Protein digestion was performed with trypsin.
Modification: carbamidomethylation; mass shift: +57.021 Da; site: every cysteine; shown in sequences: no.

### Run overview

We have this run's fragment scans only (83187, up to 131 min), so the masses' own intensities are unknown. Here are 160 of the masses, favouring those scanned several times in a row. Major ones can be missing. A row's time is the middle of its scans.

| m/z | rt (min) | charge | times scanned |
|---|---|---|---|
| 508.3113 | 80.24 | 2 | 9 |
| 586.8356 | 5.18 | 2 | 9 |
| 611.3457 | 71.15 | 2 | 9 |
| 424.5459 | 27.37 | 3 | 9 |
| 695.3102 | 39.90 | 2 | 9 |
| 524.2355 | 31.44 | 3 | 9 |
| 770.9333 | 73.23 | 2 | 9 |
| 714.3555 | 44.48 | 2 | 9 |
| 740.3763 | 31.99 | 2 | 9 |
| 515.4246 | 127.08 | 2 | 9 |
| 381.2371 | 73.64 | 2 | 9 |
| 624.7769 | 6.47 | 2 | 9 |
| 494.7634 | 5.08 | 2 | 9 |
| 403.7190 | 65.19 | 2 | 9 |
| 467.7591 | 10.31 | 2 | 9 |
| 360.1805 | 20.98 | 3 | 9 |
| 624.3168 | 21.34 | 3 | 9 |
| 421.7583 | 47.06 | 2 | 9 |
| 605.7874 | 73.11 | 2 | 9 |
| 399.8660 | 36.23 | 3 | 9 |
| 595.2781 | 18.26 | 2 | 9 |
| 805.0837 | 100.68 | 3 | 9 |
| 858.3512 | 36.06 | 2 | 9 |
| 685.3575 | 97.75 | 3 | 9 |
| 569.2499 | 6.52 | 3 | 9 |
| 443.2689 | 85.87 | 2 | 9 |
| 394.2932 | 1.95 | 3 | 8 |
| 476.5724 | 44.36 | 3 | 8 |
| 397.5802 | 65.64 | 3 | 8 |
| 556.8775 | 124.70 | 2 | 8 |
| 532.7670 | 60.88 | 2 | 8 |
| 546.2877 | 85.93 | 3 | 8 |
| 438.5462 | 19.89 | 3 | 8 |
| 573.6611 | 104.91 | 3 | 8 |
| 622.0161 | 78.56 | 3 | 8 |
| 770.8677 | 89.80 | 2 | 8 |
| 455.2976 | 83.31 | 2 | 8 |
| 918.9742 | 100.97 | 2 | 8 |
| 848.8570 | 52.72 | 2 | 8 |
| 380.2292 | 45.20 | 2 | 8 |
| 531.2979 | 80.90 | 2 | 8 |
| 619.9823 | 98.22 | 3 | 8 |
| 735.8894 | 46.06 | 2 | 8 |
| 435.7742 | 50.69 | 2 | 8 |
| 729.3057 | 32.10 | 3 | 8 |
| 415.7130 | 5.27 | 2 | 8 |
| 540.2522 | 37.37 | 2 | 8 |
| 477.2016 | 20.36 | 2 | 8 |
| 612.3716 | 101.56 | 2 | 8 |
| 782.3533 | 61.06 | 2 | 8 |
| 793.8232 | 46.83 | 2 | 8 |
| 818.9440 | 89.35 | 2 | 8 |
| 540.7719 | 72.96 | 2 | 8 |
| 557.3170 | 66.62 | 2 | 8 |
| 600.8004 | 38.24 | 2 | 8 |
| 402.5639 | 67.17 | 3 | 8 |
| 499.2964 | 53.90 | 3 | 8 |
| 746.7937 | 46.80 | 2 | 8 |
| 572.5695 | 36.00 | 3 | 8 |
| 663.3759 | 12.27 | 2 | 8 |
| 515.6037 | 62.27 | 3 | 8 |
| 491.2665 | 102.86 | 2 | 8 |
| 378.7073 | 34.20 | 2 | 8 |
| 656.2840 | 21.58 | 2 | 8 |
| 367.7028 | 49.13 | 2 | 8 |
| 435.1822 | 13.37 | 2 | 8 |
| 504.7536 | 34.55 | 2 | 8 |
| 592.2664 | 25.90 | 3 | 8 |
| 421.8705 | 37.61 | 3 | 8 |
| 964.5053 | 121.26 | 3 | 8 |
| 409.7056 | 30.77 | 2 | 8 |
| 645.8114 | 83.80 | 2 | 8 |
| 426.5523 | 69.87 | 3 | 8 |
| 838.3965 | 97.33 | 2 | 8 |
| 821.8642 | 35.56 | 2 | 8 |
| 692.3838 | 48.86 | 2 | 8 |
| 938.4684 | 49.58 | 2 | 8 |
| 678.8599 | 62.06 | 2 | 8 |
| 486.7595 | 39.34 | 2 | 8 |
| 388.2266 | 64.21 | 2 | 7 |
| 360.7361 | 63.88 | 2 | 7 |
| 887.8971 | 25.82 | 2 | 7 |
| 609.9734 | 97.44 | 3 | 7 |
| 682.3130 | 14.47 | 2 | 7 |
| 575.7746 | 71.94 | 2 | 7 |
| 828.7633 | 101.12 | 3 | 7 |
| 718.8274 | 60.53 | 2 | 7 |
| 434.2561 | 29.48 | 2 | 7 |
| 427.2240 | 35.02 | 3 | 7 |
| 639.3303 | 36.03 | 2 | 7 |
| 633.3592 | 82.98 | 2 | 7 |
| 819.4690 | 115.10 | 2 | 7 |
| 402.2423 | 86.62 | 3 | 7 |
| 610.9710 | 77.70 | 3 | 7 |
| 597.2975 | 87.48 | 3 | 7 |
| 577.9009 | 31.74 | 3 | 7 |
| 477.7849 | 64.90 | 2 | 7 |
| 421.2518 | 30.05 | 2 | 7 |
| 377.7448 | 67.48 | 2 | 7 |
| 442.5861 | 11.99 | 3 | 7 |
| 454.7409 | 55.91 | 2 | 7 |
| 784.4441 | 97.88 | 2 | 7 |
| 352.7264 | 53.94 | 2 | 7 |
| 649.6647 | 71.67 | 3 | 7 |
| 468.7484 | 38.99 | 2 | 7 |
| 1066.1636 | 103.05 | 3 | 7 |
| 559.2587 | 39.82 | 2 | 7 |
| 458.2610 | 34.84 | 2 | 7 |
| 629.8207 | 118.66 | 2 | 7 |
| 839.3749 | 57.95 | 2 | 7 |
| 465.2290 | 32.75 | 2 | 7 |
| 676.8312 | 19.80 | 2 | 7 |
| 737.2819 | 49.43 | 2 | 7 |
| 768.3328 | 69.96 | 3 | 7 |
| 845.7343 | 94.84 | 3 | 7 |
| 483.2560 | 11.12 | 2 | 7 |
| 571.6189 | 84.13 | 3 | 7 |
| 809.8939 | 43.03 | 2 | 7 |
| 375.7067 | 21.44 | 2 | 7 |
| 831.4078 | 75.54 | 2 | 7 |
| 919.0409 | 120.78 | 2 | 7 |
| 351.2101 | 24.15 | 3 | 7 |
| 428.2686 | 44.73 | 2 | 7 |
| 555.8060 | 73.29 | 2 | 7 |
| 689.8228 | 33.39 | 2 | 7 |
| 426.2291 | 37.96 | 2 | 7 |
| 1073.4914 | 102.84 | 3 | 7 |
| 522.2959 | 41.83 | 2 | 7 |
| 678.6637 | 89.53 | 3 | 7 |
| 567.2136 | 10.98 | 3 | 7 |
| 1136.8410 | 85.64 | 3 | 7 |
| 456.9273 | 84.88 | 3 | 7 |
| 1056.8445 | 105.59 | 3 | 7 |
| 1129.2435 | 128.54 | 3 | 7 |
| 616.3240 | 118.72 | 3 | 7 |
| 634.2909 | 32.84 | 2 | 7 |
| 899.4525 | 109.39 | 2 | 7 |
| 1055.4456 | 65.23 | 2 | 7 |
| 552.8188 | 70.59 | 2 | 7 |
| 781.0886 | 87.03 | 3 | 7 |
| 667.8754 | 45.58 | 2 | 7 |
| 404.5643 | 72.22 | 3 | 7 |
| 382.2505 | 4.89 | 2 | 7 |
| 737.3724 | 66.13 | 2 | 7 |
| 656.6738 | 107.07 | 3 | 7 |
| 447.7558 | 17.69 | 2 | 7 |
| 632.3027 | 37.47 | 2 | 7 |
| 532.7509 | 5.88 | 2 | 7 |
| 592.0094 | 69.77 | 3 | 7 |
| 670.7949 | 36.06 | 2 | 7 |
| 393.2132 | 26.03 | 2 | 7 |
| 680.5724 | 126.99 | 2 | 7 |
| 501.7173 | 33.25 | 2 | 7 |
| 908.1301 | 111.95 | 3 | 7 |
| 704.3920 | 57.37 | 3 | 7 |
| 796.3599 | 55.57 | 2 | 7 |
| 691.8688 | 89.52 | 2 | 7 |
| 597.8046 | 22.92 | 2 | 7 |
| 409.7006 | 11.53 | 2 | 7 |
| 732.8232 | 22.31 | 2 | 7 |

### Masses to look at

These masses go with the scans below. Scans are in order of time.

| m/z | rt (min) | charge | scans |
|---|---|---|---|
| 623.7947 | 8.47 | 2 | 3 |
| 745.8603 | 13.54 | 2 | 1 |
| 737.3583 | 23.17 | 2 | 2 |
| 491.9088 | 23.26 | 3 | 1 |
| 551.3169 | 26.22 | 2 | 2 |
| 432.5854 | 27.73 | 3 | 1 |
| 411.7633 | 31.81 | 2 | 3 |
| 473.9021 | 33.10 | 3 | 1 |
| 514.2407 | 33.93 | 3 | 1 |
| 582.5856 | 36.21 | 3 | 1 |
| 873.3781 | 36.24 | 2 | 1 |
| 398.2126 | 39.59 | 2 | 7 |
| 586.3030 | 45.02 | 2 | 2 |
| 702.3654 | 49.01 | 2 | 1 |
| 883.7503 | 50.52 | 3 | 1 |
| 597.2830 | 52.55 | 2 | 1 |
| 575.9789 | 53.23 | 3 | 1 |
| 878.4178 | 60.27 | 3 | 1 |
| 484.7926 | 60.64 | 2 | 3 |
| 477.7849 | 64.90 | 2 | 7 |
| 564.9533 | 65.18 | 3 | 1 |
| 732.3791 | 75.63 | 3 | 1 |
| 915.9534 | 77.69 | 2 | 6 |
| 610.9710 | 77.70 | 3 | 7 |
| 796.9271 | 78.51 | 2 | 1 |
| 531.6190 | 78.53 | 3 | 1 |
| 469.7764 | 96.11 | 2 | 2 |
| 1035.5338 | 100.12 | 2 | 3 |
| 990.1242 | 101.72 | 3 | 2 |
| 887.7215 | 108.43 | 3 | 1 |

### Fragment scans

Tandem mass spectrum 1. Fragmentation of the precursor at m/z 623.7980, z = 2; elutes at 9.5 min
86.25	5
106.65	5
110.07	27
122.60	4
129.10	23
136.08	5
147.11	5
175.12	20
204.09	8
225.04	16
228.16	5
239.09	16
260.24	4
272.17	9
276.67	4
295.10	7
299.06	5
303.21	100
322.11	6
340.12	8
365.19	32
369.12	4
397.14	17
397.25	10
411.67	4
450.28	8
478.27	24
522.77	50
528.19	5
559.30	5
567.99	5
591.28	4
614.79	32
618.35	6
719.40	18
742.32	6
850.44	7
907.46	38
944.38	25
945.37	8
Top candidate: SDHGMTTVDKR
How sure: 0.99
Ion assignments:
303.21 → y2
522.77 → y9++
907.46 → y8
614.79 → precursor-H2O++
110.07 → imm(H)
944.38 → b9
175.12 → y1
719.40 → y6
397.14 → b4
340.12 → b3
850.44 → y7
618.35 → y5
322.11 → b3-H2O
528.19 → b5

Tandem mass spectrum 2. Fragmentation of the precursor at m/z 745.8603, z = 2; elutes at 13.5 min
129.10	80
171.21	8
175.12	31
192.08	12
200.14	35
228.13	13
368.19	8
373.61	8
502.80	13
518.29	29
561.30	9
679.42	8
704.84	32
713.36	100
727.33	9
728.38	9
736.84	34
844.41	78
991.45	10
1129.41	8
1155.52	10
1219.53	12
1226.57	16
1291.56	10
Top candidate: AKANNM(ox)PNDTIER picked at isotope +1
How sure: 0.98
Ion assignments:
713.36 → precursor-CH4SO++
844.41 → y7
200.14 → b2
736.84 → precursor-NH3++
175.12 → y1
518.29 → y4
1226.57 → y11-CH4SO
1219.53 → y10
991.45 → y8
368.19 → b4-NH3

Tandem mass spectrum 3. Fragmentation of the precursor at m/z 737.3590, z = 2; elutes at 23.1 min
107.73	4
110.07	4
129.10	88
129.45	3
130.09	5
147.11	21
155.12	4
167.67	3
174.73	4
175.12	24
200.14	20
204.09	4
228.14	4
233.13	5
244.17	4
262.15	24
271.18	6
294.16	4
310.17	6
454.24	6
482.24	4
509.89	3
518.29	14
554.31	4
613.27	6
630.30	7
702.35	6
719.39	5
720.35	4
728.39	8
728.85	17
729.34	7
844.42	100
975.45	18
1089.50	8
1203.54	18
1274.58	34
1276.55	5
Top candidate: AKANNMPNDTIER
How sure: 0.99
Ion assignments:
844.42 → y7
1274.58 → y11
175.12 → y1
200.14 → b2
975.45 → y8
1203.54 → y10
728.85 → precursor-NH3++
518.29 → y4
1089.50 → y9
729.34 → y6-H2O
630.30 → b6
271.18 → b3
613.27 → b6-NH3
482.24 → b5-NH3

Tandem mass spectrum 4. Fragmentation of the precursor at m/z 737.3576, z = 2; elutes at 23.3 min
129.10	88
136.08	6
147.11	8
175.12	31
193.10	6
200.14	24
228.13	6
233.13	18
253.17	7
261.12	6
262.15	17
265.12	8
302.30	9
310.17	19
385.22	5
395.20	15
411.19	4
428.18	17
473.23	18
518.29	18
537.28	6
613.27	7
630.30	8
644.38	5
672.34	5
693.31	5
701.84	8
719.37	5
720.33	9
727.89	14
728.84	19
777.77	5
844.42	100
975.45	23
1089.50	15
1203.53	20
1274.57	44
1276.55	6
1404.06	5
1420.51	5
Same precursor as scan 3 and at about the same time. Recurring here: scan 3's b6, y1, y4, y7, y8, y9, y10 and y11.
Top candidate: AKANNMPNDTIER
How sure: 0.99
Ion assignments:
844.42 → y7
1274.57 → y11
175.12 → y1
200.14 → b2
975.45 → y8
1203.53 → y10
728.84 → precursor-NH3++
518.29 → y4
1089.50 → y9
701.84 → y12++
630.30 → b6
253.17 → b3-H2O
613.27 → b6-NH3
693.31 → y12-NH3++
385.22 → b4

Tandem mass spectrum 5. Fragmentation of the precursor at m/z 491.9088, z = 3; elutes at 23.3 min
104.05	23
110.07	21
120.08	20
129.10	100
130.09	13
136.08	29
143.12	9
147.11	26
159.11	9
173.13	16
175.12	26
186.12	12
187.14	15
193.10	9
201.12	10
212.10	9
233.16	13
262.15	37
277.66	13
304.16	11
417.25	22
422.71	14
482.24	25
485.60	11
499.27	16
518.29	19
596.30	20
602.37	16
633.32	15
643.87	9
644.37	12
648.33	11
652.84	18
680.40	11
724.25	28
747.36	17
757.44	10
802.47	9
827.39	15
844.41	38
Same neutral mass as scan 3, at another charge and at about the same time. The peaks in common include scan 3's y1, y4 and y7.
Top candidate: AKANNMPNDTIER
How sure: 0.99
Ion assignments:
844.41 → y7
175.12 → y1
482.24 → b5-NH3
104.05 → imm(M)
417.25 → y3
518.29 → y4
747.36 → y6
499.27 → b5
633.32 → y5
827.39 → y7-NH3
422.71 → y7++
304.16 → y2

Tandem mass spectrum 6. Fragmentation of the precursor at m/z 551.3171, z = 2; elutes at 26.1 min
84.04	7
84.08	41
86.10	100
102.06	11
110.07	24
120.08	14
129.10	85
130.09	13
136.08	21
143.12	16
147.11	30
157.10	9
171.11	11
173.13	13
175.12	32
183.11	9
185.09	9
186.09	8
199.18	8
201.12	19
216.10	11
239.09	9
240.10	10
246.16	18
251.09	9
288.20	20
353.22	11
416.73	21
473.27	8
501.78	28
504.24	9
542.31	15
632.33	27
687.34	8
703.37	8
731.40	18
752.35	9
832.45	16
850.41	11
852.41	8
Top candidate: VGITVKEEAR
How sure: 0.99
Ion assignments:
86.10 → imm(L/I)
129.10 → a2
84.08 → imm(K-NH3)
175.12 → y1
501.78 → y9++
632.33 → y5
416.73 → y7++
201.12 → internal-TV
731.40 → y6
246.16 → y2
832.45 → y7
143.12 → internal-GI-CO
542.31 → precursor-H2O++
173.13 → internal-TV-CO
102.06 → imm(E)
171.11 → internal-GI
353.22 → b4-H2O
157.10 → b2
504.24 → y4
183.11 → internal-TV-H2O
473.27 → y8++
84.04 → imm(E-H2O)

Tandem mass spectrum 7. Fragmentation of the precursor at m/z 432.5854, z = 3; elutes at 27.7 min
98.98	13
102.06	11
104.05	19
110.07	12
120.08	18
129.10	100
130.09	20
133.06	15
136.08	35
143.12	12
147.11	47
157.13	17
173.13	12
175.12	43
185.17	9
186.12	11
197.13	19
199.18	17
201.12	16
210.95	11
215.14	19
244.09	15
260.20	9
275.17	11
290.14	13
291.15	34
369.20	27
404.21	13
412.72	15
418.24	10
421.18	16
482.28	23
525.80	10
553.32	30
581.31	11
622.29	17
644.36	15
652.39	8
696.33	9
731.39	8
Top candidate: SEKTVVVALGHR
How sure: 0.90
Ion assignments:
175.12 → y1
553.32 → y5
369.20 → y3
482.28 → y4
644.36 → b6
110.07 → imm(H)
102.06 → imm(E)
652.39 → y6

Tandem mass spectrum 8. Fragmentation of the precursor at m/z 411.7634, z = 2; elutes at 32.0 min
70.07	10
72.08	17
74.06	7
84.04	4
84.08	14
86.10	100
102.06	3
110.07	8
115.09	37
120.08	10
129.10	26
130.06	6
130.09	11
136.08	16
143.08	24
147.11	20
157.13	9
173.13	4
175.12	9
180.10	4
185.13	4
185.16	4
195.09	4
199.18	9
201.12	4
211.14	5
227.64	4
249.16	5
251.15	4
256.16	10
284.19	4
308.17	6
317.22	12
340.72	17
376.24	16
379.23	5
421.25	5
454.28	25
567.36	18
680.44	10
Top candidate: AALIHGLK
How sure: 0.99
Ion assignments:
86.10 → imm(L/I)
115.09 → a2
129.10 → y1-H2O
454.28 → y4
143.08 → b2
147.11 → y1
567.36 → y5
340.72 → y6++
376.24 → y7++
84.08 → imm(K-NH3)
317.22 → y3
130.09 → y1-NH3
256.16 → b3
680.44 → y6
157.13 → internal-AL-CO
110.07 → imm(H)
308.17 → internal-IHG
421.25 → internal-LIHG
185.13 → internal-AL
227.64 → y4++
284.19 → y5++
195.09 → internal-HG

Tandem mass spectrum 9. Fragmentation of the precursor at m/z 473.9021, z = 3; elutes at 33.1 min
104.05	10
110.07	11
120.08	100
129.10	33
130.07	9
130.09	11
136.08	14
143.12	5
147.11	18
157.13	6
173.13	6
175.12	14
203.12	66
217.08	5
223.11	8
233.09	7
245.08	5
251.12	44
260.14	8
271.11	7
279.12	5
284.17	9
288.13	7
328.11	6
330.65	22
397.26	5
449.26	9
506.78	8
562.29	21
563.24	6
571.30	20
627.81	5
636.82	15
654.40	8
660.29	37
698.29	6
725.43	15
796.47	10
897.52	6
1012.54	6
Top candidate: FMEDTAAEKLHK
How sure: 0.99
Ion assignments:
120.08 → imm(F)
251.12 → a2
129.10 → y1-H2O
562.29 → y10-H2O++
571.30 → y10++
147.11 → y1
725.43 → y6
636.82 → y11++
110.07 → imm(H)
130.09 → y1-NH3
104.05 → imm(M)
796.47 → y7
449.26 → y8++
284.17 → y2
506.78 → y9++
1012.54 → y9
897.52 → y8
627.81 → y11-H2O++
397.26 → y3
245.08 → internal-ED
217.08 → internal-DT
279.12 → b2

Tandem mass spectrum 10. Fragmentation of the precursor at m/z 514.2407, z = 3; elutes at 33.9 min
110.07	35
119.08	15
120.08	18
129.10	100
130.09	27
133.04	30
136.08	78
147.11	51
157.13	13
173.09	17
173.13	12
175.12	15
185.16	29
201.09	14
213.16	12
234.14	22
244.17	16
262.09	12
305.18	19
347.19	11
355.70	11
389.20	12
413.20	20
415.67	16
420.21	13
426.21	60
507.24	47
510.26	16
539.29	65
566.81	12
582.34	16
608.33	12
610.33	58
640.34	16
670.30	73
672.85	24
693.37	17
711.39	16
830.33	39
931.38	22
Top candidate: RPGDIATCYSDASK
How sure: 0.99
Ion assignments:
129.10 → y1-H2O
136.08 → imm(Y)
670.30 → y6
539.29 → b5
426.21 → b4
610.33 → b6
147.11 → y1
507.24 → y5
830.33 → y7
133.04 → imm(C(cam))
130.09 → y1-NH3
931.38 → y8
234.14 → y2
305.18 → y3
173.09 → internal-AT
693.37 → b7-H2O
582.34 → a6
415.67 → y7++
420.21 → y4
262.09 → internal-TC
347.19 → b7-H2O++

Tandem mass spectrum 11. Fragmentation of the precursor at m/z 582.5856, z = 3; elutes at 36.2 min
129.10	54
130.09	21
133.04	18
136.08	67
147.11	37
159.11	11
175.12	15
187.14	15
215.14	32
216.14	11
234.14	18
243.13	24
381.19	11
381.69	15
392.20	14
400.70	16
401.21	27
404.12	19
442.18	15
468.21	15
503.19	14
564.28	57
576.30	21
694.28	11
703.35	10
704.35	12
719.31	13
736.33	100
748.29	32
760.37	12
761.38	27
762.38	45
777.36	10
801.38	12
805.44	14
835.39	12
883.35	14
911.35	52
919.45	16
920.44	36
Top candidate: GATSH(ox)YDYVCNEVSK
How sure: 0.35
Ion assignments:
736.33 → y6
136.08 → imm(Y)
129.10 → y1-H2O
911.35 → b8
147.11 → y1
748.29 → b7
130.09 → y1-NH3
576.30 → y5
404.12 → internal-CNE
133.04 → imm(C(cam))
234.14 → y2
503.19 → internal-VCNE
883.35 → a8
719.31 → y6-NH3
835.39 → y7

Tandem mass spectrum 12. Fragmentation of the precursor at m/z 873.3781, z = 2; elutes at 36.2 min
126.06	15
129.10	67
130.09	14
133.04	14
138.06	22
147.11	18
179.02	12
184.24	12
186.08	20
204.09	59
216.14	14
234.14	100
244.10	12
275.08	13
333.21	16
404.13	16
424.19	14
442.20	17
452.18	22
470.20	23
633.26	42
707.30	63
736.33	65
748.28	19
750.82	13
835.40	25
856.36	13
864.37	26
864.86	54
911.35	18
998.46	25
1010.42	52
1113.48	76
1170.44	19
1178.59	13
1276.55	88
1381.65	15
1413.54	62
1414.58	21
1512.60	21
Top candidate: none found

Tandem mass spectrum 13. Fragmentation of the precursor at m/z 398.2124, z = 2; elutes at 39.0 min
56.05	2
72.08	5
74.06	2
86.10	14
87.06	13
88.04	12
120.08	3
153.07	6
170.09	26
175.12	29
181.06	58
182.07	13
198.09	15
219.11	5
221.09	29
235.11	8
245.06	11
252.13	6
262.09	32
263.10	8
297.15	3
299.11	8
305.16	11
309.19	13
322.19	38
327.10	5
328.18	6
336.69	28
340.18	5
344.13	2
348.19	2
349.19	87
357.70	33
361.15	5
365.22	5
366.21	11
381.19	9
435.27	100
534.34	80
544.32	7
Top candidate: not identified

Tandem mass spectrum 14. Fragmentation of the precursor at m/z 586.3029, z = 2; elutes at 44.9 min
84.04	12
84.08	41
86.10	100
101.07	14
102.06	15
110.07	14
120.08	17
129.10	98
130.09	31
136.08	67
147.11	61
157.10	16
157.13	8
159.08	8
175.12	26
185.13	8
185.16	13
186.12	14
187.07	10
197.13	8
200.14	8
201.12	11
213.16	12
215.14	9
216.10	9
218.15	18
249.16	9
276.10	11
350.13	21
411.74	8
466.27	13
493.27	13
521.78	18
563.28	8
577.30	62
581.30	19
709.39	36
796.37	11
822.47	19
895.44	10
Top candidate: EGYIKDFTAK
How sure: 0.99
Ion assignments:
86.10 → imm(L/I)
129.10 → y1-H2O
136.08 → imm(Y)
577.30 → precursor-H2O++
147.11 → y1
84.08 → imm(K-NH3)
709.39 → y6
130.09 → y1-NH3
350.13 → b3
822.47 → y7
581.30 → y5
218.15 → y2
521.78 → y9++
120.08 → imm(F)
102.06 → a1
466.27 → y4
493.27 → y8++
84.04 → imm(E-H2O)
201.12 → y2-NH3
187.07 → b2
200.14 → y2-H2O
159.08 → a2
563.28 → y5-H2O
411.74 → y7++

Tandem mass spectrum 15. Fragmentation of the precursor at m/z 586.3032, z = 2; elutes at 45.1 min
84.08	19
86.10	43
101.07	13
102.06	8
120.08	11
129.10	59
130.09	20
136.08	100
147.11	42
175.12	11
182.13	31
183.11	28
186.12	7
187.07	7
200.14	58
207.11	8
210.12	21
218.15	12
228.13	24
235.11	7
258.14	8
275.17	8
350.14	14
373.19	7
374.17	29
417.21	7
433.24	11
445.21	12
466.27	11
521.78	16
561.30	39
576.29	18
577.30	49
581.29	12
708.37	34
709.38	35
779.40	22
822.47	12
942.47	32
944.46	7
Same precursor as scan 14 and at about the same time. The peaks in common include scan 14's b3, y1, y2, y4, y5, y6, y7 and y9++.
Top candidate: EGYIKDFTAK
How sure: 0.99
Ion assignments:
136.08 → imm(Y)
129.10 → y1-H2O
200.14 → y2-H2O
577.30 → precursor-H2O++
86.10 → imm(L/I)
147.11 → y1
709.38 → y6
130.09 → y1-NH3
84.08 → imm(K-NH3)
521.78 → y9++
350.14 → b3
218.15 → y2
445.21 → b4-H2O
581.29 → y5
822.47 → y7
466.27 → y4
120.08 → imm(F)
102.06 → a1
187.07 → b2

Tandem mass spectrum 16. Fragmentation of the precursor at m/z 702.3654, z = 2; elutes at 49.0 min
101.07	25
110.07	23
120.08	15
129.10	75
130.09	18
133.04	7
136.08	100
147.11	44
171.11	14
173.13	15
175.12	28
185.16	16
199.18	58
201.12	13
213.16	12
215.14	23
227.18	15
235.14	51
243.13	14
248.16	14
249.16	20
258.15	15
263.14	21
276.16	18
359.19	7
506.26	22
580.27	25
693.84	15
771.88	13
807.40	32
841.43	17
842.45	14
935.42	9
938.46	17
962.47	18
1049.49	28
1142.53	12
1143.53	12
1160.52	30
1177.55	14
Top candidate: LIQNNDTVMVEK
How sure: 0.90
Ion assignments:
129.10 → y1-H2O
199.18 → a2
147.11 → y1
1160.52 → y10-NH3
1049.49 → y9
101.07 → imm(Q)
580.27 → y10-H2O++
506.26 → y4
276.16 → y2
130.09 → y1-NH3
258.15 → y2-H2O
227.18 → b2
693.84 → precursor-NH3++
1177.55 → y10

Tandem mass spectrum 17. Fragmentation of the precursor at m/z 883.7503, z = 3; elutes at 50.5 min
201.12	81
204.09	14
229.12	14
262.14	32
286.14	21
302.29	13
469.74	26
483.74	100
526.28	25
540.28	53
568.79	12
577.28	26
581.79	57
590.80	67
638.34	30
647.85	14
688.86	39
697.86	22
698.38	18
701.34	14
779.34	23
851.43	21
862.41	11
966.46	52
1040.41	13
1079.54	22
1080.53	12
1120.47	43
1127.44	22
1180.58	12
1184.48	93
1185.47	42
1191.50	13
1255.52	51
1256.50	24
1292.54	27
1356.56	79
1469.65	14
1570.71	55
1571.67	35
Top candidate: DLGTGKEQHITITAGSNM(ox)SDSDIDK
How sure: 0.99
Ion assignments:
483.74 → b9++
1184.48 → y11
201.12 → a2
1356.56 → y13
590.80 → b11++
581.79 → b11-H2O++
1570.71 → y15
540.28 → b10++
966.46 → b9
1255.52 → y12
1120.47 → y11-CH4SO
688.86 → b13-H2O++
262.14 → y2
638.34 → b12-H2O++
577.28 → y5
779.34 → y7
697.86 → b13++
1127.44 → y10
1079.54 → b10
286.14 → b3
229.12 → b2
1469.65 → y14
701.34 → b7
1040.41 → y9
1180.58 → b11
862.41 → precursor-CH4SO+++

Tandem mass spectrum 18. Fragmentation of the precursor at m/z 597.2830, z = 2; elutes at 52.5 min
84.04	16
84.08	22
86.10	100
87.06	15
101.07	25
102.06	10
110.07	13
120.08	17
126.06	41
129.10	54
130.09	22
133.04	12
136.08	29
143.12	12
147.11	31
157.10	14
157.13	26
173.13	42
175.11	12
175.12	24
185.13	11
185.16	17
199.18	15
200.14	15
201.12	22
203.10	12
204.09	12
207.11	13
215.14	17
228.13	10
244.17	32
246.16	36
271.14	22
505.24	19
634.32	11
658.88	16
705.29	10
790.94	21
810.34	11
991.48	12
Top candidate: TTDEIFQDPK
How sure: 0.60
Ion assignments:
86.10 → imm(L/I)
129.10 → y1-H2O
244.17 → y2
147.11 → y1
101.07 → imm(Q)
130.09 → y1-NH3
84.08 → imm(K-NH3)
120.08 → imm(F)
84.04 → imm(E-H2O)
991.48 → y8
175.11 → a2
203.10 → b2
634.32 → y5
102.06 → imm(E)

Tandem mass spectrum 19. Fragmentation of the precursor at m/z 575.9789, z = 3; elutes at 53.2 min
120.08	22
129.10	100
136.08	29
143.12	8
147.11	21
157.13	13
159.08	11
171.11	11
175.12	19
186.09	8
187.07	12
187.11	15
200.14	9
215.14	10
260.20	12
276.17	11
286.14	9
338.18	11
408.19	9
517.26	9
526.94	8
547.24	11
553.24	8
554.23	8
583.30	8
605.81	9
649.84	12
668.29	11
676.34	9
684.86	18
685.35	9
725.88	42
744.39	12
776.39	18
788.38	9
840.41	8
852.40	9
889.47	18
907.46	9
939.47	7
Top candidate: FKGEVYILTKEEGGR
How sure: 0.90
Ion assignments:
725.88 → y13++
136.08 → imm(Y)
120.08 → imm(F)
175.12 → y1
776.39 → y7
889.47 → y8
276.17 → b2
547.24 → y5
338.18 → y6++

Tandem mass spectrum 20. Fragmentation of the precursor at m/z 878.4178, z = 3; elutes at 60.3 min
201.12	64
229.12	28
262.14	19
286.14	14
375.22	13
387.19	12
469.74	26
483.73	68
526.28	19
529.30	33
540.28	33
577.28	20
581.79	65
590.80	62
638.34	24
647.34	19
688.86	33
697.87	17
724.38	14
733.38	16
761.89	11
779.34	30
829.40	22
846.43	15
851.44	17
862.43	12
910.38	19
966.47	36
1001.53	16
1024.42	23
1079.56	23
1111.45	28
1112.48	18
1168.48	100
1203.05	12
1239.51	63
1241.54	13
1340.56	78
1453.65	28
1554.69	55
Compared with scan 17, the neutral mass is about 16.00 Da lighter. Recurring here: that scan's b9++, b10, b10++, b11++, b13++, y2, y5 and y7. Moved by the same mass: scan 17's y9 to 1024.42, y10 to 1111.45, y11 to 1168.48, y12 to 1239.51, y13 to 1340.56.
Top candidate: DLGTGKEQHITITAGSNMSDSDIDK
How sure: 0.99
Ion assignments:
1168.48 → y11
1340.56 → y13
483.73 → b9++
581.79 → b11-H2O++
201.12 → a2
1239.51 → y12
590.80 → b11++
1554.69 → y15
966.47 → b9
540.28 → b10++
688.86 → b13-H2O++
779.34 → y7
1453.65 → y14
229.12 → b2
1111.45 → y10
638.34 → b12-H2O++
1079.56 → b10
1024.42 → y9
829.40 → b8
577.28 → y5
647.34 → b12++
262.14 → y2
910.38 → y8
697.87 → b13++
733.38 → b14++
286.14 → b3
724.38 → b14-H2O++
375.22 → y3
862.43 → b17++
1203.05 → y23++
387.19 → b4
761.89 → b15++

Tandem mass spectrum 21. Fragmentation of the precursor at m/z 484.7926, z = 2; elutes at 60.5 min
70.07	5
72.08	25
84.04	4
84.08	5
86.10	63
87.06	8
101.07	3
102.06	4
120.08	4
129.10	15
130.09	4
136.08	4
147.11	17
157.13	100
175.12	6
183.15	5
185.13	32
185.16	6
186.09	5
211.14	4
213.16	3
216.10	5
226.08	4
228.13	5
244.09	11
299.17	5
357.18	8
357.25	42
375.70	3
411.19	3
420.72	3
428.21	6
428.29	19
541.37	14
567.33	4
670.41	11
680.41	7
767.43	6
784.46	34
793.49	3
Top candidate: no confident match

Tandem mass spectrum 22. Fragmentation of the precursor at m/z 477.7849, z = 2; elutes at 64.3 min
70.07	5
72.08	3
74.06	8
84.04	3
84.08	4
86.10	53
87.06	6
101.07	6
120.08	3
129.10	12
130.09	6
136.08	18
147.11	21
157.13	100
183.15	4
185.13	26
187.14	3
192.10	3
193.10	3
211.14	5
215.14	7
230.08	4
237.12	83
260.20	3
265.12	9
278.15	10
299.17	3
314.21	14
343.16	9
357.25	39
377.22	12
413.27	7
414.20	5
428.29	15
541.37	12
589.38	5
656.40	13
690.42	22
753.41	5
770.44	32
Top candidate: ALNDLAPIK
How sure: 0.99
Ion assignments:
157.13 → a2
86.10 → imm(L/I)
357.25 → y3
770.44 → y7
185.13 → b2
147.11 → y1
428.29 → y4
656.40 → y6
541.37 → y5
129.10 → y1-H2O
343.16 → internal-LND
87.06 → imm(N)
130.09 → y1-NH3
70.07 → imm(P)
211.14 → internal-PI
753.41 → y7-NH3
414.20 → b4
230.08 → internal-ND
84.08 → imm(K-NH3)
183.15 → internal-PI-CO
260.20 → y2
299.17 → b3

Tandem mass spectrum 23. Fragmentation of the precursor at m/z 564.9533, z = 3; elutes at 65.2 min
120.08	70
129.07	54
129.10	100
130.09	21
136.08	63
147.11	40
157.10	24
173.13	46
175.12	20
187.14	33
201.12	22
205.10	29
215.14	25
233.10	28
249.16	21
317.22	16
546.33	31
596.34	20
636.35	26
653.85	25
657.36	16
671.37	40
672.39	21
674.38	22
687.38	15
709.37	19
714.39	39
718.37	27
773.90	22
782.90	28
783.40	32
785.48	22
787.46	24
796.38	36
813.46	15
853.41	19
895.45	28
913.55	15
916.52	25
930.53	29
Top candidate: GAEEDFKELQTQGIK
How sure: 0.99
Ion assignments:
129.10 → y1-H2O
120.08 → imm(F)
129.07 → b2
147.11 → y1
783.40 → y13++ isotope
546.33 → y5
782.90 → y13++
718.37 → y12++
653.85 → y11++
916.52 → y8
787.46 → y7
674.38 → y6
773.90 → y13-H2O++
130.09 → y1-NH3
596.34 → y10++
709.37 → y12-H2O++
317.22 → y3
657.36 → y6-NH3

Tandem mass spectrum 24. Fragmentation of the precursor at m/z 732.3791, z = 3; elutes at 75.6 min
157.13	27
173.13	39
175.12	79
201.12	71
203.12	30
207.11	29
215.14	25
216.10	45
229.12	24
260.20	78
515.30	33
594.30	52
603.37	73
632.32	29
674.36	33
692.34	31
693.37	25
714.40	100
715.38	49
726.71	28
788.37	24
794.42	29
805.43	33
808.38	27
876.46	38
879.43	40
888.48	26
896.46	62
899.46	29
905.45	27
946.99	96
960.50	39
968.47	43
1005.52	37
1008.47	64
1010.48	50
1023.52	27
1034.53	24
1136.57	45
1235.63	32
Top candidate: SSKTEVVASAVKEATNSMDIK
How sure: 0.90
Ion assignments:
946.99 → y18++
260.20 → y2
1008.47 → y9
896.46 → y17++
1136.57 → y10
968.47 → b19++
879.43 → y8
960.50 → b10
674.36 → y19+++
1235.63 → y11
632.32 → b6
726.71 → precursor-NH3+++
808.38 → y7

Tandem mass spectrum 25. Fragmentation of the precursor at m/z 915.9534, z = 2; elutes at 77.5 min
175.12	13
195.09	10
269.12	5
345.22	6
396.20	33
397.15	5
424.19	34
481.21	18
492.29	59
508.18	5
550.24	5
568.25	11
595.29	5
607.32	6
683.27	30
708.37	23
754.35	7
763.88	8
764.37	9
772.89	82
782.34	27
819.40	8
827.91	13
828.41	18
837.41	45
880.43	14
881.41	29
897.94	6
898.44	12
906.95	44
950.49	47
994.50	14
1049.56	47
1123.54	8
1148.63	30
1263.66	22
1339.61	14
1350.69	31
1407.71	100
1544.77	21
Top candidate: ASQHGSDVVIETDFGLR
How sure: 0.99
Ion assignments:
1407.71 → y13
772.89 → y14++
492.29 → y4
1049.56 → y9
950.49 → y8
837.41 → y7
906.95 → precursor-H2O++
424.19 → b4
396.20 → a4
1350.69 → y12
1148.63 → y10
683.27 → b7
881.41 → b9
782.34 → b8
708.37 → y6
1263.66 → y11
1544.77 → y14
828.41 → y15-NH3++
481.21 → b5
994.50 → b10
1339.61 → b13
880.43 → y16++
175.12 → y1
827.91 → y15-H2O++
568.25 → b6
195.09 → internal-HG
764.37 → y14-NH3++
1123.54 → b11
819.40 → y7-H2O
763.88 → y14-H2O++
754.35 → a8
345.22 → y3
607.32 → y5
269.12 → b3-H2O
397.15 → internal-HGSD
550.24 → b6-H2O

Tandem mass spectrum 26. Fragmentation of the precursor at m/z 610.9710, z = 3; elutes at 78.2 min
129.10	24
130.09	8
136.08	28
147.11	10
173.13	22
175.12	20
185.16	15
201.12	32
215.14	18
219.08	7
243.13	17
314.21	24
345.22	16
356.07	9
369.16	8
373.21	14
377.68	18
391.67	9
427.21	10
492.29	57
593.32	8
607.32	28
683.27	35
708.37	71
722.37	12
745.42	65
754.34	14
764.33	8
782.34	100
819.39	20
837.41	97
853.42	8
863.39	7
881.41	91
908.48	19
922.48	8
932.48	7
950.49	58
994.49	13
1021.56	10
The same neutral mass as scan 25, at another charge. Shared peaks include scan 25's b10, y1, y3, y4, y5, y6, y7 and y8.
Top candidate: ASQHGSDVVIETDFGLR
How sure: 0.99
Ion assignments:
782.34 → b8
837.41 → y7
881.41 → b9
708.37 → y6
950.49 → y8
492.29 → y4
683.27 → b7
607.32 → y5
819.39 → y7-H2O
175.12 → y1
215.14 → internal-IE-CO
243.13 → internal-IE
345.22 → y3
754.34 → a8
994.49 → b10
391.67 → b8++
853.42 → a9
764.33 → b8-H2O
863.39 → b9-H2O
932.48 → y8-H2O

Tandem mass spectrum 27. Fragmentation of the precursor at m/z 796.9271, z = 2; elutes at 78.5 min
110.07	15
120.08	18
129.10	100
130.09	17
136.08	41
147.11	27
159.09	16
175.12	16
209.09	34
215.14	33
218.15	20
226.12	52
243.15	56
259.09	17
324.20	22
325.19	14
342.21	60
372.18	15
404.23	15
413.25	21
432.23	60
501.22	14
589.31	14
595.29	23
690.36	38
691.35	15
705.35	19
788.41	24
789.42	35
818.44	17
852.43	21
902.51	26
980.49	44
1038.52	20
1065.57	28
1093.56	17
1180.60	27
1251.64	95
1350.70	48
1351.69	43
Top candidate: NKVADYIVTGQWAK
How sure: 0.99
Ion assignments:
129.10 → y1-H2O
1251.64 → y11
342.21 → b3
243.15 → b2
226.12 → b2-NH3
1350.70 → y12
136.08 → imm(Y)
690.36 → y6
789.42 → y7
1065.57 → y9
1180.60 → y10
147.11 → y1
902.51 → y8
788.41 → precursor-NH3++
324.20 → b3-H2O
413.25 → b4
218.15 → y2
130.09 → y1-NH3
159.09 → imm(W)
691.35 → b6
404.23 → y3
589.31 → y5
325.19 → b3-NH3
Probably mixed in: IEEELGASAVYPGMK (2+, m/z 797.39): b3 372.18, y4 432.23, b4 501.22, y5 595.29, y8 852.43, y10 980.49

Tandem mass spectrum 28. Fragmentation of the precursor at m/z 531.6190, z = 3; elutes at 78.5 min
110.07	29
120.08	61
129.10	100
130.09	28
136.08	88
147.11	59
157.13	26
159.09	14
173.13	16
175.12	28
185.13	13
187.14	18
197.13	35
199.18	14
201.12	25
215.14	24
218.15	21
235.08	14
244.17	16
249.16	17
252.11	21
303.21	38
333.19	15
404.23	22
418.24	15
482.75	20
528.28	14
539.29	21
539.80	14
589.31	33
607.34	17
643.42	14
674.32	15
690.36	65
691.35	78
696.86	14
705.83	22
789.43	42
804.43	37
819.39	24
The same neutral mass as scan 27, at another charge and at about the same time. Recurring here: that scan's b6, y1, y2, y3, y5, y6 and y7.
Top candidate: NKVADYIVTGQWAK
How sure: 0.99
Ion assignments:
129.10 → y1-H2O
136.08 → imm(Y)
691.35 → b6
690.36 → y6
147.11 → y1
789.43 → y7
804.43 → b7
589.31 → y5
130.09 → y1-NH3
201.12 → y2-NH3
404.23 → y3
218.15 → y2
674.32 → b6-NH3
528.28 → b5
159.09 → imm(W)

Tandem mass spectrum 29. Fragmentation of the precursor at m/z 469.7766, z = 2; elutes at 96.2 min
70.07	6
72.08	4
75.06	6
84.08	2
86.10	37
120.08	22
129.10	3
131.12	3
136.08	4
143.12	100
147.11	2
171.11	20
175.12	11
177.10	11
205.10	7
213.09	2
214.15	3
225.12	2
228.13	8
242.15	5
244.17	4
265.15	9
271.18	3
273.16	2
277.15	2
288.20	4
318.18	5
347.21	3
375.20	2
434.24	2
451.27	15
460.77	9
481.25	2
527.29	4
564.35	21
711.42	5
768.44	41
Top candidate: GIGFLYIR
How sure: 0.99
Ion assignments:
143.12 → a2
768.44 → y6
86.10 → imm(L/I)
120.08 → imm(F)
564.35 → y4
171.11 → b2
451.27 → y3
177.10 → internal-GF-CO
175.12 → y1
460.77 → precursor-H2O++
228.13 → b3
205.10 → internal-GF
711.42 → y5
318.18 → internal-IGF
288.20 → y2
136.08 → imm(Y)
347.21 → a4
271.18 → y2-NH3
375.20 → b4
434.24 → y3-NH3
277.15 → internal-LY
481.25 → internal-GFLY

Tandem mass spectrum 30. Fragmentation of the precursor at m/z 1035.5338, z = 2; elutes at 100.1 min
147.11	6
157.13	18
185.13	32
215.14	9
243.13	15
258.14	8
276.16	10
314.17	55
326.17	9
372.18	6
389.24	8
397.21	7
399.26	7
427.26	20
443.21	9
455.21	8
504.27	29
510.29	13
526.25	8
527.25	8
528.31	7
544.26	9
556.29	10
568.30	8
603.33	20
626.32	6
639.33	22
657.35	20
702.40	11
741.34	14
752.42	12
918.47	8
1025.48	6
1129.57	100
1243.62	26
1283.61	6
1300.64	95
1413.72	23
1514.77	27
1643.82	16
Top candidate: AIEIETLGNPNSEVVDIEK
How sure: 0.99
Ion assignments:
1129.57 → y10
1300.64 → y12
314.17 → b3
185.13 → b2
504.27 → y4
1514.77 → y14
1243.62 → y11
1413.72 → y13
639.33 → b6-H2O
603.33 → y5
657.35 → b6
427.26 → b4
157.13 → a2
1643.82 → y15
243.13 → internal-IE
752.42 → b7-H2O
702.40 → y6
276.16 → y2
556.29 → b5
443.21 → internal-EVVD
215.14 → internal-TL
918.47 → y8
258.14 → y2-H2O
389.24 → y3
527.25 → internal-PNSEV
399.26 → a4
372.18 → internal-EIE
626.32 → internal-PNSEVV
147.11 → y1
1283.61 → y12-NH3

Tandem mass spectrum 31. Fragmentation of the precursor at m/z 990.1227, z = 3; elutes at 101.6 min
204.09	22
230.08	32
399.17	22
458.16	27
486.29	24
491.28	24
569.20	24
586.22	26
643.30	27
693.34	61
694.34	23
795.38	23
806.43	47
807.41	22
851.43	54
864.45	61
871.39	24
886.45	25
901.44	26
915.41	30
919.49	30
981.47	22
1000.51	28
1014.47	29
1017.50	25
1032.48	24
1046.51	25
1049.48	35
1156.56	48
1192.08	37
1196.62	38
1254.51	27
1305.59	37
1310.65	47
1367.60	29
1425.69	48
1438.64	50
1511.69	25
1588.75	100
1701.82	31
Top candidate: NDNNQAGYYNLIYDNGGYIISDDKTK
How sure: 0.99
Ion assignments:
1588.75 → y14
693.34 → y6
851.43 → y15++
1156.56 → y20++
1425.69 → y13
806.43 → y7
1310.65 → y12
1196.62 → y11
1192.08 → y21++
230.08 → b2
1701.82 → y15
919.49 → y8
458.16 → b4
586.22 → b5
1046.51 → y18++
569.20 → b5-NH3
491.28 → y4

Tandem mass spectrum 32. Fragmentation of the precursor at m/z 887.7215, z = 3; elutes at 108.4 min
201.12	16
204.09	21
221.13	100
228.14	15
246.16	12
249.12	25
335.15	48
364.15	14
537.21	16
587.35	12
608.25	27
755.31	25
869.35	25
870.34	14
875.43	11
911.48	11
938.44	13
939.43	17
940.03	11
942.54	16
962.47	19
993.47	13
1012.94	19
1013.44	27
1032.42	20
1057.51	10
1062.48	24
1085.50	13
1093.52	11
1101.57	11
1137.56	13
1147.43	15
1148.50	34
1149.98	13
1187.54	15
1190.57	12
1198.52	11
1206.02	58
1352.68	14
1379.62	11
Top candidate: TFDGDVFRFPGLCDYNFASDCR picked at isotope +2
How sure: 0.99
Ion assignments:
221.13 → a2
1206.02 → y20++
335.15 → y2
1148.50 → y19++
1013.44 → y16++ isotope
608.25 → y5
755.31 → y6
249.12 → b2
869.35 → y7
1062.48 → y17++
1032.42 → y8
1012.94 → y16++
537.21 → y4
364.15 → b3
938.44 → b8
1085.50 → b9
1057.51 → a9

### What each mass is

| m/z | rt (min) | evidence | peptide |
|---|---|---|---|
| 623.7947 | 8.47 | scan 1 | SDHGMTTVDKR |
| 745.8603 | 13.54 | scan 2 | AKANNM(ox)PNDTIER picked at isotope +1 |
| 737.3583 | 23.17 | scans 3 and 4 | AKANNMPNDTIER |
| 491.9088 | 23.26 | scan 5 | AKANNMPNDTIER |
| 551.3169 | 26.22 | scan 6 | VGITVKEEAR |
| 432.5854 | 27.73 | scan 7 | SEKTVVVALGHR |
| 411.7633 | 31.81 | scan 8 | AALIHGLK |
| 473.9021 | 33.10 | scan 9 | FMEDTAAEKLHK |
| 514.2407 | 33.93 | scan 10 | RPGDIATCYSDASK |
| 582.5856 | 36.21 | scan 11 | GATSH(ox)YDYVCNEVSK (only a guess) |
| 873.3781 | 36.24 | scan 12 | unlabelled |
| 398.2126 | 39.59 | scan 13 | unlabelled |
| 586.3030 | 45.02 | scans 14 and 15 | EGYIKDFTAK |
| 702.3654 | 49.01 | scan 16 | LIQNNDTVMVEK |
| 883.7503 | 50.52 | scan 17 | DLGTGKEQHITITAGSNM(ox)SDSDIDK |
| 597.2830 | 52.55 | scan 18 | TTDEIFQDPK (uncertain) |
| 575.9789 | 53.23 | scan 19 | FKGEVYILTKEEGGR |
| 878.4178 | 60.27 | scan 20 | DLGTGKEQHITITAGSNMSDSDIDK |
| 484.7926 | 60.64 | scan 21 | unlabelled |
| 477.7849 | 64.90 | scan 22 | ALNDLAPIK |
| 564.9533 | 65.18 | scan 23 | GAEEDFKELQTQGIK |
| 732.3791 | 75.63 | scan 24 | SSKTEVVASAVKEATNSMDIK |
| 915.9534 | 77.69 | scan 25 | ASQHGSDVVIETDFGLR |
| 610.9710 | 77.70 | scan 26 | ASQHGSDVVIETDFGLR |
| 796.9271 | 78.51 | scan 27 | NKVADYIVTGQWAK |
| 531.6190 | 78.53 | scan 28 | NKVADYIVTGQWAK |
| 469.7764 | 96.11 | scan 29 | GIGFLYIR |
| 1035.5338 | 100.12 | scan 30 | AIEIETLGNPNSEVVDIEK |
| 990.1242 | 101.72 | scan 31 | NDNNQAGYYNLIYDNGGYIISDDKTK |
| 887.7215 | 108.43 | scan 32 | TFDGDVFRFPGLCDYNFASDCR picked at isotope +2 |